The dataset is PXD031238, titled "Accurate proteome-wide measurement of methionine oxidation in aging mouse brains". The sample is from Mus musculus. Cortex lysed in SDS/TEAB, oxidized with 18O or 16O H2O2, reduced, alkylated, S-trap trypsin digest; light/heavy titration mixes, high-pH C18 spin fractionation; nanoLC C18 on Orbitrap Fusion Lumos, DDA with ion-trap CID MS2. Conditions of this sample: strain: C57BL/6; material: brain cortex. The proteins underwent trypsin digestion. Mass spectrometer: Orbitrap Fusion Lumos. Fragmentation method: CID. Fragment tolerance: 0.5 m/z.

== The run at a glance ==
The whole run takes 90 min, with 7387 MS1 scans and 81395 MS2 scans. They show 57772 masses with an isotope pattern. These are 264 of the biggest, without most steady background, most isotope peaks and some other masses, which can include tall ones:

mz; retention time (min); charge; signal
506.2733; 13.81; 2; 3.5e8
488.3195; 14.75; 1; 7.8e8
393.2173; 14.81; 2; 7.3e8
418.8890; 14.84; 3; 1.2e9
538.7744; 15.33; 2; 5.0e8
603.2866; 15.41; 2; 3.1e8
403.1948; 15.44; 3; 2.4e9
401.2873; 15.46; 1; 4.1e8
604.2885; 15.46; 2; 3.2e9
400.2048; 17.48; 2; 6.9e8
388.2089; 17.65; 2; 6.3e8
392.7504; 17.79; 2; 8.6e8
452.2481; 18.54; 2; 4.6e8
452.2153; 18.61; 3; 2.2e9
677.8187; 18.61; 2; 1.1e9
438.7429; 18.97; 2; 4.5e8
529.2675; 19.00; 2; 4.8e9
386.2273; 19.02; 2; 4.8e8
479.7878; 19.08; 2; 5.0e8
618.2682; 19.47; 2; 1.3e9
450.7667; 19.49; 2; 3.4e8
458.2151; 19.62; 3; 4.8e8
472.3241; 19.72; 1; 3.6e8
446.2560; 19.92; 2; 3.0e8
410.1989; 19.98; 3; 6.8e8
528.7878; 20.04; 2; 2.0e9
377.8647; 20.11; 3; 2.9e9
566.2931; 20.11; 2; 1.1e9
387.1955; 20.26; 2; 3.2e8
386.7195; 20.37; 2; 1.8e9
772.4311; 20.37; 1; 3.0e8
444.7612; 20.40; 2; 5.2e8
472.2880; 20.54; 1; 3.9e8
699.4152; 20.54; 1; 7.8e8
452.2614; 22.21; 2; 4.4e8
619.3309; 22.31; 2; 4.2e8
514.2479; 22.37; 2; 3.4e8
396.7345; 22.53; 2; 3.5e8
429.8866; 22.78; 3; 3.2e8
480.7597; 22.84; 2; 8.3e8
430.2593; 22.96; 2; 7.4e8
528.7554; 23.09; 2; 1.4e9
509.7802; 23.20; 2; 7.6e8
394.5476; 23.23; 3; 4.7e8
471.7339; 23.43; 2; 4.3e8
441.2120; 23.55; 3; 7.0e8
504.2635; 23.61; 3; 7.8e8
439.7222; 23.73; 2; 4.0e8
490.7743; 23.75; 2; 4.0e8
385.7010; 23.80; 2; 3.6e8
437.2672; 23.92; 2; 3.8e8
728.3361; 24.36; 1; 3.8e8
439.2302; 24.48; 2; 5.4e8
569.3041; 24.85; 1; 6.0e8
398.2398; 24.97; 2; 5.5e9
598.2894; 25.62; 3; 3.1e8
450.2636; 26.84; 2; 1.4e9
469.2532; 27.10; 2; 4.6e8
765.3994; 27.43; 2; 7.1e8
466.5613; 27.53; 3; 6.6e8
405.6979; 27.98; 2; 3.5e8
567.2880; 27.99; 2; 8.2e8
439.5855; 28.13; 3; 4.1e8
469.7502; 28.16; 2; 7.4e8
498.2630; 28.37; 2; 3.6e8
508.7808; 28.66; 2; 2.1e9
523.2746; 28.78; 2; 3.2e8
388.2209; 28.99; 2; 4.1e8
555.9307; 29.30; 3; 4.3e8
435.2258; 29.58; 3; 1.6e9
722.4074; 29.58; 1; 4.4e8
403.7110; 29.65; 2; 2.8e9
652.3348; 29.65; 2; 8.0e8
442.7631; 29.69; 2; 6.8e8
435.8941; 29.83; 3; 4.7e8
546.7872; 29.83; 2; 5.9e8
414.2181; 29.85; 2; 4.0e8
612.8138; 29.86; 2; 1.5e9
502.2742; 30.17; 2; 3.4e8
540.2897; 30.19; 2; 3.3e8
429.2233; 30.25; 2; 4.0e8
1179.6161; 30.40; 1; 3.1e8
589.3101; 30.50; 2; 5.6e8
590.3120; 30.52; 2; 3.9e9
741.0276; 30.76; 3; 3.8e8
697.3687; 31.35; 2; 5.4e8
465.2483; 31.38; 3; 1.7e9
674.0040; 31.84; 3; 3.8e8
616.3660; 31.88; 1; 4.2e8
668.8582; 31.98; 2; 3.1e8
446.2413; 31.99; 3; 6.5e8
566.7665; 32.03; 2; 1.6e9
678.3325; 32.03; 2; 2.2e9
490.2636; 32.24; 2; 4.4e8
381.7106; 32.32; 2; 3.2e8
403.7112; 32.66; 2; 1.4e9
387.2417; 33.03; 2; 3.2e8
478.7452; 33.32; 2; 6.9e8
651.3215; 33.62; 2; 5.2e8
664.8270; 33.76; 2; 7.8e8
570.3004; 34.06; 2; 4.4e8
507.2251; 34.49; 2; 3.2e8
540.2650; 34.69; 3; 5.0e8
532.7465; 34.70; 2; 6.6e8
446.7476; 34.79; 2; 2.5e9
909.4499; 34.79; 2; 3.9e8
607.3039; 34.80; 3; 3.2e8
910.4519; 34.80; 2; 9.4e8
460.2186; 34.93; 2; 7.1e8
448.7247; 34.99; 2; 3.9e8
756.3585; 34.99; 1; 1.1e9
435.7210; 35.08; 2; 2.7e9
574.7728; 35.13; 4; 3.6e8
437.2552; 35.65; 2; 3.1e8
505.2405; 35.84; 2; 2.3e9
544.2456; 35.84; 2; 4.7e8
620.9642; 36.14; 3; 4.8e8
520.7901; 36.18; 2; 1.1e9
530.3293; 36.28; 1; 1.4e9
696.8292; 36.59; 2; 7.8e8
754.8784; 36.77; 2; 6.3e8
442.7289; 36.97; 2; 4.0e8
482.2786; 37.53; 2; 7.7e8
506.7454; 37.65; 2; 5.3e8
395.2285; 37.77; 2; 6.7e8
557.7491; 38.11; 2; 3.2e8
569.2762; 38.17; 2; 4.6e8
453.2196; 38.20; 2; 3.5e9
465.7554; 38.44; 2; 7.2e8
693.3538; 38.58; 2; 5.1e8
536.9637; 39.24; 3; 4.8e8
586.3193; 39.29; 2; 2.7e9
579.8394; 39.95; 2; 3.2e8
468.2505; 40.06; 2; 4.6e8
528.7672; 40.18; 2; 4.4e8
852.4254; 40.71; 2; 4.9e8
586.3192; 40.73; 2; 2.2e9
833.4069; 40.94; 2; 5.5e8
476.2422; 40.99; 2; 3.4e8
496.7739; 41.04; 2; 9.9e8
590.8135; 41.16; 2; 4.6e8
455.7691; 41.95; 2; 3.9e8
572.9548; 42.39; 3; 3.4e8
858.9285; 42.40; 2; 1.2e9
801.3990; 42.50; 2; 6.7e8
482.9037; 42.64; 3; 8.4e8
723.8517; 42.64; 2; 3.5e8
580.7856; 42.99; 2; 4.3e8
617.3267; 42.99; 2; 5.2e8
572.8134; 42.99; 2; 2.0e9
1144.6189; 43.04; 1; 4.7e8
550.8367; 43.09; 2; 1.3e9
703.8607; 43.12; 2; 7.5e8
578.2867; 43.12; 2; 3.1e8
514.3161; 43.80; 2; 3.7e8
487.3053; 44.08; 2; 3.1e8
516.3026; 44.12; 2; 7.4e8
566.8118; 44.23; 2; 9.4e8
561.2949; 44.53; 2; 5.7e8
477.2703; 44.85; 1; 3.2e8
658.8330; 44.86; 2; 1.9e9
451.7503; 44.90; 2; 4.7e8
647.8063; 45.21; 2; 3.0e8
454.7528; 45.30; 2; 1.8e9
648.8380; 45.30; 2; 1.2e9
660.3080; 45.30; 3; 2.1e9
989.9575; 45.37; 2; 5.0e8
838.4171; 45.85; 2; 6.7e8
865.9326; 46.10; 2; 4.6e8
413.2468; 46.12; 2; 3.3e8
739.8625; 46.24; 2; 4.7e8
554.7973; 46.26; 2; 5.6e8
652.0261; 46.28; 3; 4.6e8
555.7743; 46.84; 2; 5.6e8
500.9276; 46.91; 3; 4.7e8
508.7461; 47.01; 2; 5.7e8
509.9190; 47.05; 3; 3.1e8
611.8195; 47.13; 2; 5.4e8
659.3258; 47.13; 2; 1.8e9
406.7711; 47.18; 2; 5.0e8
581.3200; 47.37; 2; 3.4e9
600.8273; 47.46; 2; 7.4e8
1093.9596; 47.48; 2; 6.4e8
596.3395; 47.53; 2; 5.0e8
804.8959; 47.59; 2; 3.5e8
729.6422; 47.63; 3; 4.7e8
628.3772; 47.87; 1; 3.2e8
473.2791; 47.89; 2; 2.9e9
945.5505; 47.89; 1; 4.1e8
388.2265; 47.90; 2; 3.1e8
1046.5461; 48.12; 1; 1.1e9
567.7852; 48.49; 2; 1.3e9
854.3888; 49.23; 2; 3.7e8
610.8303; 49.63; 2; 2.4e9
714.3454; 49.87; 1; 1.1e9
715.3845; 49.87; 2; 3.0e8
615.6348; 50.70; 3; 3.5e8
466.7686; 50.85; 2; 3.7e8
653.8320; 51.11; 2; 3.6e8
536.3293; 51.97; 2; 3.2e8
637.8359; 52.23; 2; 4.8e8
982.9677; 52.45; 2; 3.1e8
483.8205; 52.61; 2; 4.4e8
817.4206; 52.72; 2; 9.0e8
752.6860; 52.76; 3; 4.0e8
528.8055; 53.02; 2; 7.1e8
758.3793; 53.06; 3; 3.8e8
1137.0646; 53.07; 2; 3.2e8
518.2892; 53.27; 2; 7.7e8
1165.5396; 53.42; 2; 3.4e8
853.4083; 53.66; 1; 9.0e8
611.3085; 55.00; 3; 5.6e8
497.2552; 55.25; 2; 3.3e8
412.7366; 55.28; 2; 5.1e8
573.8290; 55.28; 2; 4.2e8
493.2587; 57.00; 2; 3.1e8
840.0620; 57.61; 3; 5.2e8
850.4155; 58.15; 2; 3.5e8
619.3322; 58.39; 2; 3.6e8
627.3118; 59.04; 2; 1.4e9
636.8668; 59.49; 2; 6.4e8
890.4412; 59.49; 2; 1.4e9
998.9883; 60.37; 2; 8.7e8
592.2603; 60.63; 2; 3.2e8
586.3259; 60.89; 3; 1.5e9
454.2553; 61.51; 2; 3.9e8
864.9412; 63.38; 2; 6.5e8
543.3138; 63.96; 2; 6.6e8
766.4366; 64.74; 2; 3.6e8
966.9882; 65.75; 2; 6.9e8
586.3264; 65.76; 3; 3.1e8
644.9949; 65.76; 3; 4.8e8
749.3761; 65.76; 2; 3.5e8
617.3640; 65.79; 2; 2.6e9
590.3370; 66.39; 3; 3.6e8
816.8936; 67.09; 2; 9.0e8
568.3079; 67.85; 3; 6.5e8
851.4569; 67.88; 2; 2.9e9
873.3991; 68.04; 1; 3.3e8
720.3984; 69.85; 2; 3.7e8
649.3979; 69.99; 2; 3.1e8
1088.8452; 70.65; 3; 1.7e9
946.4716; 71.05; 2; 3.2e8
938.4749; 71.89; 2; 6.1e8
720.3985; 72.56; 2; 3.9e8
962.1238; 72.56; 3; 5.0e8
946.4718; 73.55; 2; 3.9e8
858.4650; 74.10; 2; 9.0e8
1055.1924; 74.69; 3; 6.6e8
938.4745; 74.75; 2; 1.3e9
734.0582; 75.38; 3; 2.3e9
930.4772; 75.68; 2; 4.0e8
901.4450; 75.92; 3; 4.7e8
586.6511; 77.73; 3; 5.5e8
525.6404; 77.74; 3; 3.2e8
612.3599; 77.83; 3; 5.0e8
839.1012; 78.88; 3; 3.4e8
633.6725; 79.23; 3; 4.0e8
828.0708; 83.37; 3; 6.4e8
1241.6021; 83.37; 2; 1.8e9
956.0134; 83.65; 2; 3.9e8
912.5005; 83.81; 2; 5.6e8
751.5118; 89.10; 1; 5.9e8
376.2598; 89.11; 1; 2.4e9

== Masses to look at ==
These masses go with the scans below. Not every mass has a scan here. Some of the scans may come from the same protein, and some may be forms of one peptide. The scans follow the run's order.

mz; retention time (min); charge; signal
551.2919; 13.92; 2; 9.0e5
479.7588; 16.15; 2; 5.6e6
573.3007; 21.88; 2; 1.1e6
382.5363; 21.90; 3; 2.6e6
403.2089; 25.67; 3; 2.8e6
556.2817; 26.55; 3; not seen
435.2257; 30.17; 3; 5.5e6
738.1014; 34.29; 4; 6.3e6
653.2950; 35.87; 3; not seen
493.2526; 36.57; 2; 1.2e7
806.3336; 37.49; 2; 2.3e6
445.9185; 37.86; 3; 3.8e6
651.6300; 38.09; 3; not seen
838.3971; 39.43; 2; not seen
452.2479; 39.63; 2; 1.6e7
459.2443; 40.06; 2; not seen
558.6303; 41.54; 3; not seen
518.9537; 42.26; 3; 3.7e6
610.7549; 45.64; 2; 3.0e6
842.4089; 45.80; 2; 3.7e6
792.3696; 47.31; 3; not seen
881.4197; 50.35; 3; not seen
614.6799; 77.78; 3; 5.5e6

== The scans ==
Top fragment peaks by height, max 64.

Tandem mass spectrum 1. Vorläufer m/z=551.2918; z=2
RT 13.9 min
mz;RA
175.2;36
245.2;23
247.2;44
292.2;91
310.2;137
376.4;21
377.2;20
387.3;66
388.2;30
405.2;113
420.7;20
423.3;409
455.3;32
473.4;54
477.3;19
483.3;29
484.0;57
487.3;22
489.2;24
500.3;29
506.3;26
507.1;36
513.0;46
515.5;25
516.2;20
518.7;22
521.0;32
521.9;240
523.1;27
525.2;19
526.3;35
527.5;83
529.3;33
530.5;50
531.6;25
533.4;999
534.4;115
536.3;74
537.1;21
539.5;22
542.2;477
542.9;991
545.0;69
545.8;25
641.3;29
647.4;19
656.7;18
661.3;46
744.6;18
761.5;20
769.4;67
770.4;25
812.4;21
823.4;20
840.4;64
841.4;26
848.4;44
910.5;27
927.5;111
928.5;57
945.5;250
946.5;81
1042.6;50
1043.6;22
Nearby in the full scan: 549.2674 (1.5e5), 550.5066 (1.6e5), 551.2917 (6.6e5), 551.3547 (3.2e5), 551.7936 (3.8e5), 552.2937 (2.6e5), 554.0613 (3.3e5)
Peaks accounted for: y1 175.2 | y2-NH3 245.2 | b4 455.3 | b5-H2O 536.3 | precursor-H2O²⁺ 542.2 | b6 641.3 | y7 761.5 | b7 769.4 | b7 13C 770.4 | b8-NH3 823.4 | b8 840.4 | b8 13C 841.4 | y8 848.4 | b9-NH3 910.5 | b9 927.5 | y9 945.5 | y9 13C 946.5
Putative peptide: RPSNVSQASR [near certain]
Source protein: Sodium channel protein type 2 subunit alpha (Scn2a, B1AWN6)

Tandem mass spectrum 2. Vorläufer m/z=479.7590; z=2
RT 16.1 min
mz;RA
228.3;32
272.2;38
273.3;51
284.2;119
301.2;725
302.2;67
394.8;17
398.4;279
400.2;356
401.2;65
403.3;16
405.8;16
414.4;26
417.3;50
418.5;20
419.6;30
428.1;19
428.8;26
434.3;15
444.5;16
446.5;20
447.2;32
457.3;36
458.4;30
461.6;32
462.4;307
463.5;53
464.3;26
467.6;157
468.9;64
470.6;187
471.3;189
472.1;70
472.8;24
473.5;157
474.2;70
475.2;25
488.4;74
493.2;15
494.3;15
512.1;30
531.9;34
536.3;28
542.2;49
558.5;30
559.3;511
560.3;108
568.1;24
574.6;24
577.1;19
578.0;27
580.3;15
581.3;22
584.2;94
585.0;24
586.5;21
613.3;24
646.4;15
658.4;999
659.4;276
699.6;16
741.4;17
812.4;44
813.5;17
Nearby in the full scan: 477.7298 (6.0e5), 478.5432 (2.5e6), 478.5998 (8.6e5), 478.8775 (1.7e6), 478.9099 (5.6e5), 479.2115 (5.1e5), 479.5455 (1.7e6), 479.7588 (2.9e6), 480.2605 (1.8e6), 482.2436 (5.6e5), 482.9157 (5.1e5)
Peaks accounted for: a2 273.3 | b2-NH3 284.2 | b2 301.2 | y8²⁺ 398.4 | b3 400.2 | b3 13C 401.2 | y4 417.3 | precursor-H2O²⁺ 470.6 | y5 488.4 | b5 542.2 | y6 559.3 | y6 13C 560.3 | b6 613.3 | y7 658.4 | y7 13C 659.4 | b7 741.4 | b8 812.4 | b8 13C 813.5
Putative peptide: YHVAAAQAK [near certain]
Source protein: Coiled-coil and C2 domain-containing protein 1A (Cc2d1a, Q8K1A6)

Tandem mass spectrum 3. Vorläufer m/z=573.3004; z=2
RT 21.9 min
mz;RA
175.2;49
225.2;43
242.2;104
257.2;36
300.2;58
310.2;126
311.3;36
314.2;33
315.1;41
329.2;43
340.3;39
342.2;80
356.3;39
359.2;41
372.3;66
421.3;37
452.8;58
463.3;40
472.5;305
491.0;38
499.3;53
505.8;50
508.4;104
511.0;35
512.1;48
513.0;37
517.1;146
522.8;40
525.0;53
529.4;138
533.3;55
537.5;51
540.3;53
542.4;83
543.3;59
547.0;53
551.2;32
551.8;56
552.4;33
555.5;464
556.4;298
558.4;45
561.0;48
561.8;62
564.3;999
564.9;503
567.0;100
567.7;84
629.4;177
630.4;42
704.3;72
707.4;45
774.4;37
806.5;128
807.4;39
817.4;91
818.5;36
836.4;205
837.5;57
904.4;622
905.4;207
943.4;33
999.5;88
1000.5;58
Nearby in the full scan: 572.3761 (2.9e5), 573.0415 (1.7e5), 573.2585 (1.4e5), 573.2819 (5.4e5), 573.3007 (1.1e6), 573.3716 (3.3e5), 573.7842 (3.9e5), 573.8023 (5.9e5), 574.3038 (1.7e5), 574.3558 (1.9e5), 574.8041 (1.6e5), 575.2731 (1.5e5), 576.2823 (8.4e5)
Peaks accounted for: b2-NH3 225.2 | b2 242.2 | y2 310.2 | b3 329.2 | y3-H2O 421.3 | y7²⁺ 452.8 | y8²⁺ 517.1 | a5 542.4 | precursor-H2O²⁺ 564.3 | y5 704.3 | b6 707.4 | y6 817.4 | b7 836.4 | b7 13C 837.5 | y7 904.4 | y7 13C 905.4 | b8 999.5 | b8 13C 1000.5
Putative peptide: LQSLQHEYK [near certain]
Source protein: Coiled-coil and C2 domain-containing protein 1A (Cc2d1a, Q8K1A6)

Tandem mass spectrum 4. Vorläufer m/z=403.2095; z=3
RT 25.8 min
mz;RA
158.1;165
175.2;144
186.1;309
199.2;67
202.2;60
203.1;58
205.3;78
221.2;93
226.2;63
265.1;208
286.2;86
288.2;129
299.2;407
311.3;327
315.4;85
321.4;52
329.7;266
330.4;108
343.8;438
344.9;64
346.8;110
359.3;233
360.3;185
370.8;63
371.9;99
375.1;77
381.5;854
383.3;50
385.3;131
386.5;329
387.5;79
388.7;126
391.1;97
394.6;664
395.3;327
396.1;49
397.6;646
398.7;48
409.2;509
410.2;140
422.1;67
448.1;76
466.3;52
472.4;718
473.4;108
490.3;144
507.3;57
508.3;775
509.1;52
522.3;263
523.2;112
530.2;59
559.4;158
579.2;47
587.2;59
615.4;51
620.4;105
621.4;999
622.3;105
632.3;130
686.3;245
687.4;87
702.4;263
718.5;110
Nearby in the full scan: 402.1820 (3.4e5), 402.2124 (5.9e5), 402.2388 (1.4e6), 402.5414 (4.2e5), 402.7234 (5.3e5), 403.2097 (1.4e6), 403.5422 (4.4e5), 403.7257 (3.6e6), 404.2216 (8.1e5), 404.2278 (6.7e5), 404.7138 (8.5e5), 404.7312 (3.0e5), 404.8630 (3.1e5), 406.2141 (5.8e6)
Peaks accounted for: y1-NH3 158.1 | y1 175.2 | y3²⁺ 205.3 | y5²⁺ 311.3 | y3 409.2 | y3 13C 410.2 | y8²⁺ 472.4 | b9-H2O²⁺ 507.3 | y4 522.3 | y4 13C 523.2 | y5 621.4 | y5 13C 622.3 | y6 718.5
Putative peptide: M(ox)DPQPVLPHR isolated at M+2 [near certain]
Source protein: Roundabout homolog 2 (Robo2, Q7TPD3)

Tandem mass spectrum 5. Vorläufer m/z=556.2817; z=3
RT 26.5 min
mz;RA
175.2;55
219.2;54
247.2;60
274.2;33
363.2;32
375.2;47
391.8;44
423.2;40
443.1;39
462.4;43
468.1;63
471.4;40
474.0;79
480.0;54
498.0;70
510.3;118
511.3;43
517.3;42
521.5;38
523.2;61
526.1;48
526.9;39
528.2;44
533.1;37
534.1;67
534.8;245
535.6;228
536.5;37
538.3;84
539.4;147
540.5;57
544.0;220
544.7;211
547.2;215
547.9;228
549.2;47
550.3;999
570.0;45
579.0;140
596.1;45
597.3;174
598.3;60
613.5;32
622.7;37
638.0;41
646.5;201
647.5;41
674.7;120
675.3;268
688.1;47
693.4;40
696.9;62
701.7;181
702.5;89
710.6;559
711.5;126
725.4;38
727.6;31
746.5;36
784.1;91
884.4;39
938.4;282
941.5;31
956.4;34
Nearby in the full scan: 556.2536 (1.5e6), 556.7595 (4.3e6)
Peaks accounted for: y1 175.2 | a2 219.2 | b2 247.2 | y2 274.2 | b3 375.2 | b9²⁺ 471.4 | y10²⁺ 538.3 | b11²⁺ 579.0 | b8 884.4 | y9 938.4 | b9 941.5
Putative peptide: VFQTLHSAGQSSM(ox)VR isolated at M+3 [near certain]
Source protein: Huntingtin (Htt, P42859)

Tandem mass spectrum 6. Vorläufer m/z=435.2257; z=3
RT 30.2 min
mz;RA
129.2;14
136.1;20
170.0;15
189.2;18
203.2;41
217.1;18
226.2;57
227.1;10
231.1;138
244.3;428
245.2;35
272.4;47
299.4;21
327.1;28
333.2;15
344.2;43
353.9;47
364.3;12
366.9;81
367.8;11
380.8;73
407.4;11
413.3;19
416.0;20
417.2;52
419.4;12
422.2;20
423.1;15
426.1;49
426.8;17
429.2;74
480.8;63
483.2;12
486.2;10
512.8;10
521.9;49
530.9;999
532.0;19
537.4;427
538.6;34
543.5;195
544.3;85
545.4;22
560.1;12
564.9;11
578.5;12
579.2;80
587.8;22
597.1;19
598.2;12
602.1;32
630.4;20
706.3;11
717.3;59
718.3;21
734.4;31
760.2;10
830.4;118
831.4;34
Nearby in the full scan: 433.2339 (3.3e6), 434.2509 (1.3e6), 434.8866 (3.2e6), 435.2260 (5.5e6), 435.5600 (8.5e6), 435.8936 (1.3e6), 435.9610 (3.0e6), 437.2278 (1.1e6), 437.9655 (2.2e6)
Peaks accounted for: a2 203.2 | y2-H2O 226.2 | b2 231.1 | y2 244.3 | b3 344.2 | y8²⁺ 480.8 | b9²⁺ 530.9 | y9²⁺ 537.4 | y10²⁺ 602.1 | b6 734.4
Putative peptide: TEISFRPNDPK [very likely]
Source protein: Sodium/potassium-transporting ATPase subunit beta-1 (Atp1b1, P14094)

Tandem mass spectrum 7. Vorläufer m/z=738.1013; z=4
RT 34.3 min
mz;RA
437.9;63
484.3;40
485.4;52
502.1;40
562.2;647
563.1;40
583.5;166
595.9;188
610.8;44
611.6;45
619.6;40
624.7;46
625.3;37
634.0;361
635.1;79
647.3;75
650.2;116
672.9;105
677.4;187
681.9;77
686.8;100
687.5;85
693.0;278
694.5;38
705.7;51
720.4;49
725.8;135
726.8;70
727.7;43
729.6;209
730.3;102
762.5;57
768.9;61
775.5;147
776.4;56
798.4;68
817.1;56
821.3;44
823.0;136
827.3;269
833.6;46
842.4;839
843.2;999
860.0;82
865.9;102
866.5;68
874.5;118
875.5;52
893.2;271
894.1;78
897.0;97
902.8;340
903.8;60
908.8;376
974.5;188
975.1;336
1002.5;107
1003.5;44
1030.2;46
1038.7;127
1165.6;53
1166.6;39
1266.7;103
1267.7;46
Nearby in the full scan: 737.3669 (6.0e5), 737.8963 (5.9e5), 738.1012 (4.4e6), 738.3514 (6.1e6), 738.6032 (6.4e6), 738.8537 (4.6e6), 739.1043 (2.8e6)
Peaks accounted for: y9²⁺ 485.4 | y16³⁺ 562.2 | b9²⁺ 583.5 | y17³⁺ 595.9 | b10²⁺ 634.0 | b5 647.3 | y18³⁺ 650.2 | y20³⁺ 725.8 | y14²⁺ 730.3 | b6 775.5 | b6 13C 776.4 | y22³⁺ 823.0 | y16²⁺ 842.4 | y23³⁺ 865.9 | b7 874.5 | b7 13C 875.5 | y17²⁺ 893.2 | y24³⁺ 908.8 | y18²⁺ 974.5 | b8 1002.5 | b8 13C 1003.5 | y19²⁺ 1038.7 | b9 1165.6 | b9 13C 1166.6 | b10 1266.7 | b10 13C 1267.7
Putative peptide: ILQEYQVQYTPQGDSDDGKGN(deam)QTVHK [toss-up] / ILQEYQVQYTPQGDSDDGKGNQ(deam)TVHK [long shot] / ILQEYQVQYTPQ(deam)GDSDDGKGNQTVHK [long shot]
Source protein: Glutaminase kidney isoform, mitochondrial (Gls, D3Z7P3)

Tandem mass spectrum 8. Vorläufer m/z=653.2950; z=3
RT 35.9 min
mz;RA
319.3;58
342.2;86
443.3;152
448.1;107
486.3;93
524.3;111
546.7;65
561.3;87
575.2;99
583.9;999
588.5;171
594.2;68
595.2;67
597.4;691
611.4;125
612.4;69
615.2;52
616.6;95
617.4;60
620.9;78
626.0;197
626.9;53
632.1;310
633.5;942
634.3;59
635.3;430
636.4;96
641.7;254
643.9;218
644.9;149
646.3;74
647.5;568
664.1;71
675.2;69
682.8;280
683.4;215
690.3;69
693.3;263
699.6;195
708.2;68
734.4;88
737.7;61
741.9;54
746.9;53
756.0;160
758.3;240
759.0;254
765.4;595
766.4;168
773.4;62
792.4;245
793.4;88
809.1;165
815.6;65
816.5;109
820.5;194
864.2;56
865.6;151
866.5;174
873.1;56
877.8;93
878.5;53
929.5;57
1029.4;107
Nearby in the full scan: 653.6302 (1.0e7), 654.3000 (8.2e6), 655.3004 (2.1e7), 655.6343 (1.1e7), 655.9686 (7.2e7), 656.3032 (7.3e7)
Peaks accounted for: y3 319.3 | b3 342.2 | b4 443.3 | y4 448.1 | b9²⁺ 546.7 | y5 561.3 | y10²⁺ 583.9 | b10-H2O²⁺ 588.5 | b5 594.2 | b10²⁺ 597.4 | b11²⁺ 626.0 | y11²⁺ 633.5 | precursor-H2O³⁺ 647.5 | b6-H2O 675.2 | y12²⁺ 682.8 | b6 693.3 | b12²⁺ 699.6 | y6 708.2 | b13-H2O²⁺ 746.9 | b13²⁺ 756.0 | y13²⁺ 758.3 | y7 765.4 | y7 13C 766.4 | b7 792.4 | b7 13C 793.4 | y14²⁺ 809.1 | b14²⁺ 820.5 | y8 866.5 | y15²⁺ 873.1 | b15²⁺ 877.8 | b8 929.5 | y9 1029.4
Putative peptide: RGQTC(triox)VVHYTGM(ox)LEDGK [very likely]
Source protein: Peptidyl-prolyl cis-trans isomerase FKBP1A (Fkbp1a, P26883)

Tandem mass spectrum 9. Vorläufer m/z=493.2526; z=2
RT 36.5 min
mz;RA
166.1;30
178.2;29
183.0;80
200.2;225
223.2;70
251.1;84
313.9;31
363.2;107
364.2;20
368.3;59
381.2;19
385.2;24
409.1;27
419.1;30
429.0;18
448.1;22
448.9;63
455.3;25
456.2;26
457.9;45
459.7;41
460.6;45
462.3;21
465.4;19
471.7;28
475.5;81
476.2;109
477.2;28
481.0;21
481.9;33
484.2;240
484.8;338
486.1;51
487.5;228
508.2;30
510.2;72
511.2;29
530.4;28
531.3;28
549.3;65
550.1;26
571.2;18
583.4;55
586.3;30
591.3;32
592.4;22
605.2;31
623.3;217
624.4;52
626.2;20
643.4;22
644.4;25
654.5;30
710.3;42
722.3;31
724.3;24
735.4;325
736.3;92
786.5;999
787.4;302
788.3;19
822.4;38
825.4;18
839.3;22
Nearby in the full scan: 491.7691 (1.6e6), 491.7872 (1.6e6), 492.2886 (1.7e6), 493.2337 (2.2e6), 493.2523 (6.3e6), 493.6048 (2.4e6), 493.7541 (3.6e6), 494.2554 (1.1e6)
Peaks accounted for: b2-NH3 183.0 | b2 200.2 | b3 363.2 | y3 381.2 | b4 476.2 | b4 13C 477.2 | precursor-H2O²⁺ 484.2 | y4 510.2 | y4 13C 511.2 | y5 623.3 | y5 13C 624.4 | a6 724.3 | b6-NH3 735.4 | b6-NH3 13C 736.3 | y6 786.5 | y6 13C 787.4 | b7-NH3 822.4 | b7 839.3
Putative peptide: AQYIEFSK [near certain]
Source protein: Glutamate receptor ionotropic, NMDA 1 (Grin1, P35438)

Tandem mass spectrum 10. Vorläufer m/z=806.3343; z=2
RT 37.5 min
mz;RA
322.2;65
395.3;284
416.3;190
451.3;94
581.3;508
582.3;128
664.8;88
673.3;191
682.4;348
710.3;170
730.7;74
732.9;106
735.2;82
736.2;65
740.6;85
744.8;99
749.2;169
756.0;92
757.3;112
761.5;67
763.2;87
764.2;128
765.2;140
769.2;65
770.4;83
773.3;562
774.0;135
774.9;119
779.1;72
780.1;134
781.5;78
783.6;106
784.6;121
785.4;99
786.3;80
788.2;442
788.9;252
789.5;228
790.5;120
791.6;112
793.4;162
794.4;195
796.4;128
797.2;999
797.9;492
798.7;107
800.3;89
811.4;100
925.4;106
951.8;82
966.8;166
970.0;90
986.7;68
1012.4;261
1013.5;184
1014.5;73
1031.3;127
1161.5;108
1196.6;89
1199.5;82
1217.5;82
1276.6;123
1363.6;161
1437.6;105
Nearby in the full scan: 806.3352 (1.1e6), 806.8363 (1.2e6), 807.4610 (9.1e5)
Peaks accounted for: y3 395.3 | b4 451.3 | y4 581.3 | y4 13C 582.3 | y5 710.3 | b7-H2O 781.5 | y6-H2O 793.4 | precursor-H2O²⁺ 796.4 | precursor-NH3²⁺ 797.2 | y6 811.4 | y7 925.4 | y8 1012.4 | y8 13C 1013.5
Putative peptide: FTSDM(ox)SNTEWGYR isolated at M+2 [near certain]
Source protein: Zinc finger ZZ-type and EF-hand domain-containing protein 1 (Zzef1, Q5SSH7)

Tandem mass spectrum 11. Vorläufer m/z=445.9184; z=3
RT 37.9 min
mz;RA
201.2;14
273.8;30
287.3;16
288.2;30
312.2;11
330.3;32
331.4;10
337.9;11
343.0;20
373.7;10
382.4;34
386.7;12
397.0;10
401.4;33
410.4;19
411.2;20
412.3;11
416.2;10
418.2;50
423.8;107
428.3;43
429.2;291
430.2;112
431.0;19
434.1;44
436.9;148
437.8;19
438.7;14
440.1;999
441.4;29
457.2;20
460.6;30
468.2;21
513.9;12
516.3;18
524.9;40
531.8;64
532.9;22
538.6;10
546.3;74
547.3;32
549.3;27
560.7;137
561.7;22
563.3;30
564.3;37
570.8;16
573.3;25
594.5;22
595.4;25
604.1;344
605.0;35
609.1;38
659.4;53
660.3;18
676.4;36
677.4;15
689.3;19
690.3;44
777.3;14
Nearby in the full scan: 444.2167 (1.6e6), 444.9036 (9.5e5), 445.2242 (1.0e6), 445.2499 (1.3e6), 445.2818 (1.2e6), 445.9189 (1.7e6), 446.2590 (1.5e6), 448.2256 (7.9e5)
Peaks accounted for: y2 288.2 | y3 401.4 | b8²⁺ 468.2 | b9²⁺ 524.9 | y5 573.3 | y10²⁺ 604.1 | b5 676.4 | b5 13C 677.4
Putative peptide: KLN(deam)RYSDGLLR [likely]
Source protein: Leucine zipper putative tumor suppressor 1 (Lzts1, P60853), if the peptide is right

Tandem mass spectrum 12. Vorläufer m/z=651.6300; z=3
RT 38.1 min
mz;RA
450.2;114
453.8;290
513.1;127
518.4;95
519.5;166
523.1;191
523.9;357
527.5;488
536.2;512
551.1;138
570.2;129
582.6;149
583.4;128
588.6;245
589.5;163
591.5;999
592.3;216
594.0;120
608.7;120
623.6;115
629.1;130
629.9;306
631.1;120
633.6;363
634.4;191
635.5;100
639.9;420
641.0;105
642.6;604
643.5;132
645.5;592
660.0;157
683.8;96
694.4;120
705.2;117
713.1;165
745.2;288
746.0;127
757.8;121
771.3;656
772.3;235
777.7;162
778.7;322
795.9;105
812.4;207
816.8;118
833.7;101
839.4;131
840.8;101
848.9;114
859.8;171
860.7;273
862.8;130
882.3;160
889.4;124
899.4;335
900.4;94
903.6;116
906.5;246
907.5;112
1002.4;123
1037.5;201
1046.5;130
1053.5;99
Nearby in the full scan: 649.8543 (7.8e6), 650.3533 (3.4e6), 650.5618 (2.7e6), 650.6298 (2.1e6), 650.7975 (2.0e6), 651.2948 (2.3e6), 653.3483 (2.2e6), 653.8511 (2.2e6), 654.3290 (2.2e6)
Peaks accounted for: none made
Putative peptide: not identified

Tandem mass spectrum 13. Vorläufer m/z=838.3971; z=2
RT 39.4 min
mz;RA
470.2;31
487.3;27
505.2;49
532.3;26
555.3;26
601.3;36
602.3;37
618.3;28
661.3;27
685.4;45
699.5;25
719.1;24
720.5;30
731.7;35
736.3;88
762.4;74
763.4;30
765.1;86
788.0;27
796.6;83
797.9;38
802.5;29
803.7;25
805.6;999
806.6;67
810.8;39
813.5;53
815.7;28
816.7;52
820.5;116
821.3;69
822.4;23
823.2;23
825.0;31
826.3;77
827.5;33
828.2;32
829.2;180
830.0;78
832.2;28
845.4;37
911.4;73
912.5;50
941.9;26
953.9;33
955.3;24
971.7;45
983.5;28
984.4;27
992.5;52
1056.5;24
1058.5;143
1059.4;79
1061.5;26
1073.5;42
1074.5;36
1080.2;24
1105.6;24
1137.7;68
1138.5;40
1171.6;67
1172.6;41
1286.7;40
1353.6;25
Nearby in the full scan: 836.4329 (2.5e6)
Peaks accounted for: b5-H2O 487.3 | b5 505.2 | y4 532.3 | b6-NH3 601.3 | b6 618.3 | y5 661.3 | y6 762.4 | y6 13C 763.4 | b7 765.1 | precursor-NH3²⁺ 829.2 | y8 1056.5
Putative peptide: FGGQDIFM(ox)TEEQKK isolated at M+2 [very likely]
Source protein: Sodium channel protein type 2 subunit alpha (Scn2a, B1AWN6) (or a close relative)

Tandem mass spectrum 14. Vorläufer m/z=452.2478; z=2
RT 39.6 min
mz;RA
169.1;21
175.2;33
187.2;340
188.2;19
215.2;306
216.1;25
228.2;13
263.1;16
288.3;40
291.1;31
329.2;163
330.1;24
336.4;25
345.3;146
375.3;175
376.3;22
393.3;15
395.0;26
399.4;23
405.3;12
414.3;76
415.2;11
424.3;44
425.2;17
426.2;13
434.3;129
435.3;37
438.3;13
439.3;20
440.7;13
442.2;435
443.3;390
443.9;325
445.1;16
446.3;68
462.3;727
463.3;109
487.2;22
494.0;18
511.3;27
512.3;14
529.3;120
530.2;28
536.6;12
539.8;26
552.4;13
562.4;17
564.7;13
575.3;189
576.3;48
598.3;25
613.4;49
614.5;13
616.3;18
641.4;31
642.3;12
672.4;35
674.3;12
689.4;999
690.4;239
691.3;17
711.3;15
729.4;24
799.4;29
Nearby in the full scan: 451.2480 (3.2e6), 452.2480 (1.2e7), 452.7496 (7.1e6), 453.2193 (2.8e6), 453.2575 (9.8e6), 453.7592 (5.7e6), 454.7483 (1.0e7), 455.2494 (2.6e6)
Peaks accounted for: y1 175.2 | a2 187.2 | b2 215.2 | y2 288.3 | b3 329.2 | y6²⁺ 345.3 | y3 375.3 | y3 13C 376.3 | y7²⁺ 395.0 | a4 414.3 | b4-H2O 424.3 | b4 442.2 | y4 462.3 | y4 13C 463.3 | b5-H2O 511.3 | b5 529.3 | b5 13C 530.2 | y5 575.3 | y5 13C 576.3 | b6-H2O 598.3 | y6-NH3 672.4 | y6 689.4 | y6 13C 690.4 | b7 729.4
Putative peptide: DVNLSSLR [near certain]
Source protein: Disco interacting protein 2 homolog C (Dip2c, E9PWR4)

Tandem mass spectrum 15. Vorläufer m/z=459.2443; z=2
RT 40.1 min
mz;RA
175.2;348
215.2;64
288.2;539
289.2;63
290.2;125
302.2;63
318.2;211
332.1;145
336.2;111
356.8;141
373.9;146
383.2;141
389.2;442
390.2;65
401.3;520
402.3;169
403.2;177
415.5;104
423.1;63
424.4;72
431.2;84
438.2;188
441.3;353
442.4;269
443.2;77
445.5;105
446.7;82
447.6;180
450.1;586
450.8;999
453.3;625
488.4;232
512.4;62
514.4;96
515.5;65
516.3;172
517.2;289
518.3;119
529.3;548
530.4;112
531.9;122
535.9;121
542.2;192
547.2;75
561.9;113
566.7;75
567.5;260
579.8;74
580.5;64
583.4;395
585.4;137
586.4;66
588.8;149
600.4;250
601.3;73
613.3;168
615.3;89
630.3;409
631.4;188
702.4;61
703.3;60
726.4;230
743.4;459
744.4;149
Peaks accounted for: none made
Putative peptide: unknown

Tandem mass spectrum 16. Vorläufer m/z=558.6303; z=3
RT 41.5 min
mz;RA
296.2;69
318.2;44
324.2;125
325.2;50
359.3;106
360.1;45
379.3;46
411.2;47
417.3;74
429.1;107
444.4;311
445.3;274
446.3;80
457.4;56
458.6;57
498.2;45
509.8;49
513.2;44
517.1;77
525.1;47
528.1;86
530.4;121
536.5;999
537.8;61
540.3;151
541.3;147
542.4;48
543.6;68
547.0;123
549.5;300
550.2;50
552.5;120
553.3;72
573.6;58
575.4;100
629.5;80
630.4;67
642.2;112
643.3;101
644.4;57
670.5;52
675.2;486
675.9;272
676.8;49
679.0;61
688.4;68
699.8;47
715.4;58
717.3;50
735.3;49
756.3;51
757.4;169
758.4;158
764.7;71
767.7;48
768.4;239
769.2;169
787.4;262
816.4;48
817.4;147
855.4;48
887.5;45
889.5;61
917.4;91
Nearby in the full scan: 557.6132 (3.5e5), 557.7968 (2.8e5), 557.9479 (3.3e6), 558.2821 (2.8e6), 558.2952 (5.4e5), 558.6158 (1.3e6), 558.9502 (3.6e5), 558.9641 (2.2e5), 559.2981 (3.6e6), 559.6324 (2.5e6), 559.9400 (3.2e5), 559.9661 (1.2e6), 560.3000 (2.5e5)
Peaks accounted for: y3 318.2 | y4 417.3 | y8²⁺ or b4 444.4 | y5 530.4 | b11²⁺ 629.5 | b12²⁺ 679.0 | b6 688.4 | b7 787.4 | y8 887.5
Putative peptide: VKDTEDVPM(ox)ILVGNK [very likely]
Source protein: Ras-related protein Rap-1A (Rap1a, P62835)

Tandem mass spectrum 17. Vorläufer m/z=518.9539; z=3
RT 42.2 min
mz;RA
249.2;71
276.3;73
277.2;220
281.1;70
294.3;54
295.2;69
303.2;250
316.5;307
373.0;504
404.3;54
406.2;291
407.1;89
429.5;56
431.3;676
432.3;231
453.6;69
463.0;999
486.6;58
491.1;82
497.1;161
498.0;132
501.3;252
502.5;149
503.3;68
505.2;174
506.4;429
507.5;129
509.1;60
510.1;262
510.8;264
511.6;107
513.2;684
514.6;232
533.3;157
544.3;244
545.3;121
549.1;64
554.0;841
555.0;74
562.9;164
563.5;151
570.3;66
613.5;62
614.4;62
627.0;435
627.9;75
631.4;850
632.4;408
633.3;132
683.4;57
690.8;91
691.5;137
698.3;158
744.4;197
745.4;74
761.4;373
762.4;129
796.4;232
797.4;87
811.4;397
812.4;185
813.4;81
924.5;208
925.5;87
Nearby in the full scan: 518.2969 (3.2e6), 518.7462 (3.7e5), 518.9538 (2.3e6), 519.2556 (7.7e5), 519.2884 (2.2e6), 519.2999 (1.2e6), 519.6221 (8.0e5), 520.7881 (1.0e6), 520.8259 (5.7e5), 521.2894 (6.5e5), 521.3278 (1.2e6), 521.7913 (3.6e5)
Peaks accounted for: y2 303.2 | y5²⁺ 316.5 | y6²⁺ 373.0 | b7²⁺ 406.2 | y7²⁺ 429.5 | y3 431.3 | y3 13C 432.3 | b8²⁺ 463.0 | b9²⁺ 506.4 | precursor-H2O³⁺ 513.2 | y4 544.3 | b10-H2O²⁺ 554.0 | b10²⁺ 562.9 | b11²⁺ 627.0 | y5 631.4 | y5 13C 632.4 | b12²⁺ 690.8 | b6 698.3 | y6 744.4 | y6 13C 745.4 | b7 811.4 | b7 13C 812.4 | b8 924.5 | b8 13C 925.5
Putative peptide: KPEDEVLISIQQR [near certain]
Source protein: Calpain-5 (Capn5, O08688)

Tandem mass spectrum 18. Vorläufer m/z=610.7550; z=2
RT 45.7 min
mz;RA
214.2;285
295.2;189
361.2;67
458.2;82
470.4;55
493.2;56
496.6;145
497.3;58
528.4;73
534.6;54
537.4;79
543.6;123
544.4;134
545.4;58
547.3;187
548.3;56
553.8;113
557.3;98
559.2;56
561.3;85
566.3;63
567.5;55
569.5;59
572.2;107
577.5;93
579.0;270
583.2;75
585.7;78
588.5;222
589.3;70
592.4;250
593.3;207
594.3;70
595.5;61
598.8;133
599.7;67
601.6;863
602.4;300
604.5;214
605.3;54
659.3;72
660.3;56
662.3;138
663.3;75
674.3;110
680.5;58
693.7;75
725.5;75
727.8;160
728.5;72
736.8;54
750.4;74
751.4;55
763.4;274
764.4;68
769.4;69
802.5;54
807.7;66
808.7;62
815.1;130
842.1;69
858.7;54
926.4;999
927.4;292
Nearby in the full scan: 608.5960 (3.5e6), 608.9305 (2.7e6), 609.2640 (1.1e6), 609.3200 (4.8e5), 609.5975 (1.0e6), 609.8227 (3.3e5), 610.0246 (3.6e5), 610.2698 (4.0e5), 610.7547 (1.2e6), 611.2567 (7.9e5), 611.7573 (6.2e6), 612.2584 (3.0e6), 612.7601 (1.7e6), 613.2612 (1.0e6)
Peaks accounted for: b2 295.2 | y3 361.2 | b3 458.2 | y8²⁺ 537.4 | y4 547.3 | y4 13C 548.3 | b4 559.2 | precursor-H2O²⁺ 601.6 | y5 662.3 | y5 13C 663.3 | b5 674.3 | y6 763.4 | y6 13C 764.4 | y7 926.4 | y7 13C 927.4
Putative peptide: FM(ox)YTDWADR [near certain]
Source protein: Neuroligin-1 (Nlgn1, Q99K10) (or a close relative)

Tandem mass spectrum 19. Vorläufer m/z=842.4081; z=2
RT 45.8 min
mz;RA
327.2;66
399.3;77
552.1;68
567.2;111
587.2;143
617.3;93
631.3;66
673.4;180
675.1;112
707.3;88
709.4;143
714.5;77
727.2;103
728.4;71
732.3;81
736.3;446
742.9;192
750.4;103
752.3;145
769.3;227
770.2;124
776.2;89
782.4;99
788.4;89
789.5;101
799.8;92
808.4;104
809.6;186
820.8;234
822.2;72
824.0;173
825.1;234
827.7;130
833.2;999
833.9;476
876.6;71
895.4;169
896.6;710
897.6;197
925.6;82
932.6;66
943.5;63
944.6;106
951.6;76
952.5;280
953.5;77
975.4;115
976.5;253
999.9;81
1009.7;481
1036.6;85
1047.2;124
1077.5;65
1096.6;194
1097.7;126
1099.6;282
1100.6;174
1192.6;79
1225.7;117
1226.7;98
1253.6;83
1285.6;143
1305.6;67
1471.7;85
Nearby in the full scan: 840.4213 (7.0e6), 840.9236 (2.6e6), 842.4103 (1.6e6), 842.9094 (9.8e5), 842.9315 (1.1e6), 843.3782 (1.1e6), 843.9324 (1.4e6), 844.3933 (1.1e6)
Peaks accounted for: b4 399.3 | b6-H2O 567.2 | y6 707.3 | b7-H2O 714.5 | b7 732.3 | y7-H2O 788.4 | y9-H2O 932.6 | b10 975.4
Putative peptide: VLGEGEFGSVM(ox)EGNLK isolated at M+2 [likely]
Source protein: Tyrosine-protein kinase Mer (Mertk, Q60805), if the peptide is right

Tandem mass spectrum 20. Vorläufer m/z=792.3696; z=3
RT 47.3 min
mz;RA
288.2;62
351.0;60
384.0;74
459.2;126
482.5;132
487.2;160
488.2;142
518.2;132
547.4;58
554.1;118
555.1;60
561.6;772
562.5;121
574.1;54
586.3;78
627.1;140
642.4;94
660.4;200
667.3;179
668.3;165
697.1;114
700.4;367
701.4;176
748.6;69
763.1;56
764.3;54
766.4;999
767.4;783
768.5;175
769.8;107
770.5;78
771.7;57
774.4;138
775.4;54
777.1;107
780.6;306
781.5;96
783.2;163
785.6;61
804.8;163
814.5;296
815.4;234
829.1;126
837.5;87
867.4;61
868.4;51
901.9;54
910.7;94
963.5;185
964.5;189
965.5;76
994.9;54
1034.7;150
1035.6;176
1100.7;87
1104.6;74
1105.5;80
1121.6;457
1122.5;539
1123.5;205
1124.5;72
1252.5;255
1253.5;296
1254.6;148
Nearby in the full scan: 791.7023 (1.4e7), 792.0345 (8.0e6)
Peaks accounted for: y2 288.2 | y6²⁺ 351.0 | y5-NH3 586.3 | y12²⁺ 697.1 | y6 700.4 | y6 13C 701.4 | y14²⁺ 804.8 | y7 814.5 | y16-H2O²⁺ 901.9 | b18²⁺ 994.9 | b19-H2O²⁺ 1035.6
Putative peptide: SHSN(deam)QLVTDC(cam)ISAM(ox)NPDTVLR [toss-up] / SHSNQLVTDC(cam)ISAM(ox)N(deam)PDTVLR [long shot] / SHSNQ(deam)LVTDC(cam)ISAM(ox)NPDTVLR [long shot]
Source protein: 3'(2'),5'-bisphosphate nucleotidase 1 (Bpnt1, A0A1B0GRV0)

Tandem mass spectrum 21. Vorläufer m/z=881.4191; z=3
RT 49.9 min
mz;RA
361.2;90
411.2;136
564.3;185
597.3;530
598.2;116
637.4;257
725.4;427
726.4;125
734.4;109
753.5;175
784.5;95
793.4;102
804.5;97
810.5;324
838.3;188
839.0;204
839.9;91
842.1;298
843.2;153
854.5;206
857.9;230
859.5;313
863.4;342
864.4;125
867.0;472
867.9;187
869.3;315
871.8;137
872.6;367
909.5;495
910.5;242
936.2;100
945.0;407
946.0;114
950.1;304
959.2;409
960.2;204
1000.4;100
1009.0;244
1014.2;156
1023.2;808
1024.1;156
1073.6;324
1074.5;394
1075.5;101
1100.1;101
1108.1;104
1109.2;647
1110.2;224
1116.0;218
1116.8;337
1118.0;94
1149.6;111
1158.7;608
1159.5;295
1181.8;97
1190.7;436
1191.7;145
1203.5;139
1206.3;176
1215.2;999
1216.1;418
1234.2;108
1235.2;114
Peaks accounted for: none made
Putative peptide: unassigned

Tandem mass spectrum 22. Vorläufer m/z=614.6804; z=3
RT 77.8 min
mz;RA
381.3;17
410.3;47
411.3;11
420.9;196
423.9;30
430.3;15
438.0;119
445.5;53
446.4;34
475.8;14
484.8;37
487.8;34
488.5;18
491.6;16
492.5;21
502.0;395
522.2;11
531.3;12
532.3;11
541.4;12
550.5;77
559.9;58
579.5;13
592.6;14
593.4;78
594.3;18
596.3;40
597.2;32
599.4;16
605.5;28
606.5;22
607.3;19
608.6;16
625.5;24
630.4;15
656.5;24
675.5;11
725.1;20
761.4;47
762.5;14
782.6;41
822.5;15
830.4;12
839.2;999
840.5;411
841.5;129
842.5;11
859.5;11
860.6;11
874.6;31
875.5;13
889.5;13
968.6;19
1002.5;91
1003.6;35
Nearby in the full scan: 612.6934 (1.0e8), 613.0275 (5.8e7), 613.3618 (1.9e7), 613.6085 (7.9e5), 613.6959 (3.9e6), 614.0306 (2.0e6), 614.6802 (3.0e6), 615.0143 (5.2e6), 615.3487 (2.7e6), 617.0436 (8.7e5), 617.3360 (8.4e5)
Peaks accounted for: y7²⁺ 420.9 | b9²⁺ 438.0 | y8²⁺ 484.8 | b10²⁺ 502.0 | b11²⁺ 550.5 | b6 593.4 | b6 13C 594.3 | y11²⁺ 625.5 | b13²⁺ 656.5 | b14²⁺ 725.1 | b8 761.4 | b8 13C 762.5 | b15²⁺ 782.6 | b16²⁺ 839.2 | y7 840.5 | y7 13C 841.5 | b9 874.6 | b9 13C 875.5 | b10 1002.5 | b10 13C 1003.6
Putative peptide: AVTHAIPALQPIVHDLF [near certain]
Source protein: Huntingtin (Htt, P42859)

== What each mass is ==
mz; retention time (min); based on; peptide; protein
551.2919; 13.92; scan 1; RPSNVSQASR; Scn2a
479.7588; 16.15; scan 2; YHVAAAQAK; Cc2d1a
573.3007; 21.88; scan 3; LQSLQHEYK; Cc2d1a
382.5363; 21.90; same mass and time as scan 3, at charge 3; LQSLQHEYK; Cc2d1a
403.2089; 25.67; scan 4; M(ox)DPQPVLPHR isolated at M+2; Robo2
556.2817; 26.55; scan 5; VFQTLHSAGQSSM(ox)VR isolated at M+3; Htt
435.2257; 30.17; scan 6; TEISFRPNDPK; Atp1b1
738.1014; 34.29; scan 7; ILQEYQVQYTPQGDSDDGKGN(deam)QTVHK (site uncertain); Gls
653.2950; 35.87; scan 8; RGQTC(triox)VVHYTGM(ox)LEDGK; Fkbp1a
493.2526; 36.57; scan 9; AQYIEFSK; Grin1
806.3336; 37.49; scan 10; FTSDM(ox)SNTEWGYR isolated at M+2; Zzef1
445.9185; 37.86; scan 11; KLN(deam)RYSDGLLR (uncertain); Lzts1, if the peptide is right
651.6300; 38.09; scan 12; no label; -
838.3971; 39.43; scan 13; FGGQDIFM(ox)TEEQKK isolated at M+2; Scn2a (or a close relative)
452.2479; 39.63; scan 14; DVNLSSLR; Dip2c
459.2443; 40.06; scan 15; no label; -
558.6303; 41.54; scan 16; VKDTEDVPM(ox)ILVGNK; Rap1a
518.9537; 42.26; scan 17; KPEDEVLISIQQR; Capn5
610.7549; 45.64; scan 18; FM(ox)YTDWADR; Nlgn1 (or a close relative)
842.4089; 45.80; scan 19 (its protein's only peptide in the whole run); VLGEGEFGSVM(ox)EGNLK isolated at M+2 (uncertain); Mertk, if the peptide is right (rests on one peptide)
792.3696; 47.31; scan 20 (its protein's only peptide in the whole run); SHSN(deam)QLVTDC(cam)ISAM(ox)NPDTVLR (site uncertain); Bpnt1 (rests on one peptide)
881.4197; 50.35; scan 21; no label; -
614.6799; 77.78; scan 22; AVTHAIPALQPIVHDLF; Htt

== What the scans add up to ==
- Scans 1 and 13: 2 peptides of Sodium channel protein type 2 subunit alpha (Scn2a, B1AWN6). These scans cover residues 621-630 and 1484-1497 of its 2006 residues. 1 of the peptides could also come from a close relative.
- Scans 2 and 3: 2 peptides of Coiled-coil and C2 domain-containing protein 1A (Cc2d1a, Q8K1A6). These scans cover residues 253-261 and 352-360 of its 943 residues.
- Scans 5 and 22: 2 peptides of Huntingtin (Htt, P42859). These scans cover residues 1514-1530 and 2996-3010 of its 3119 residues.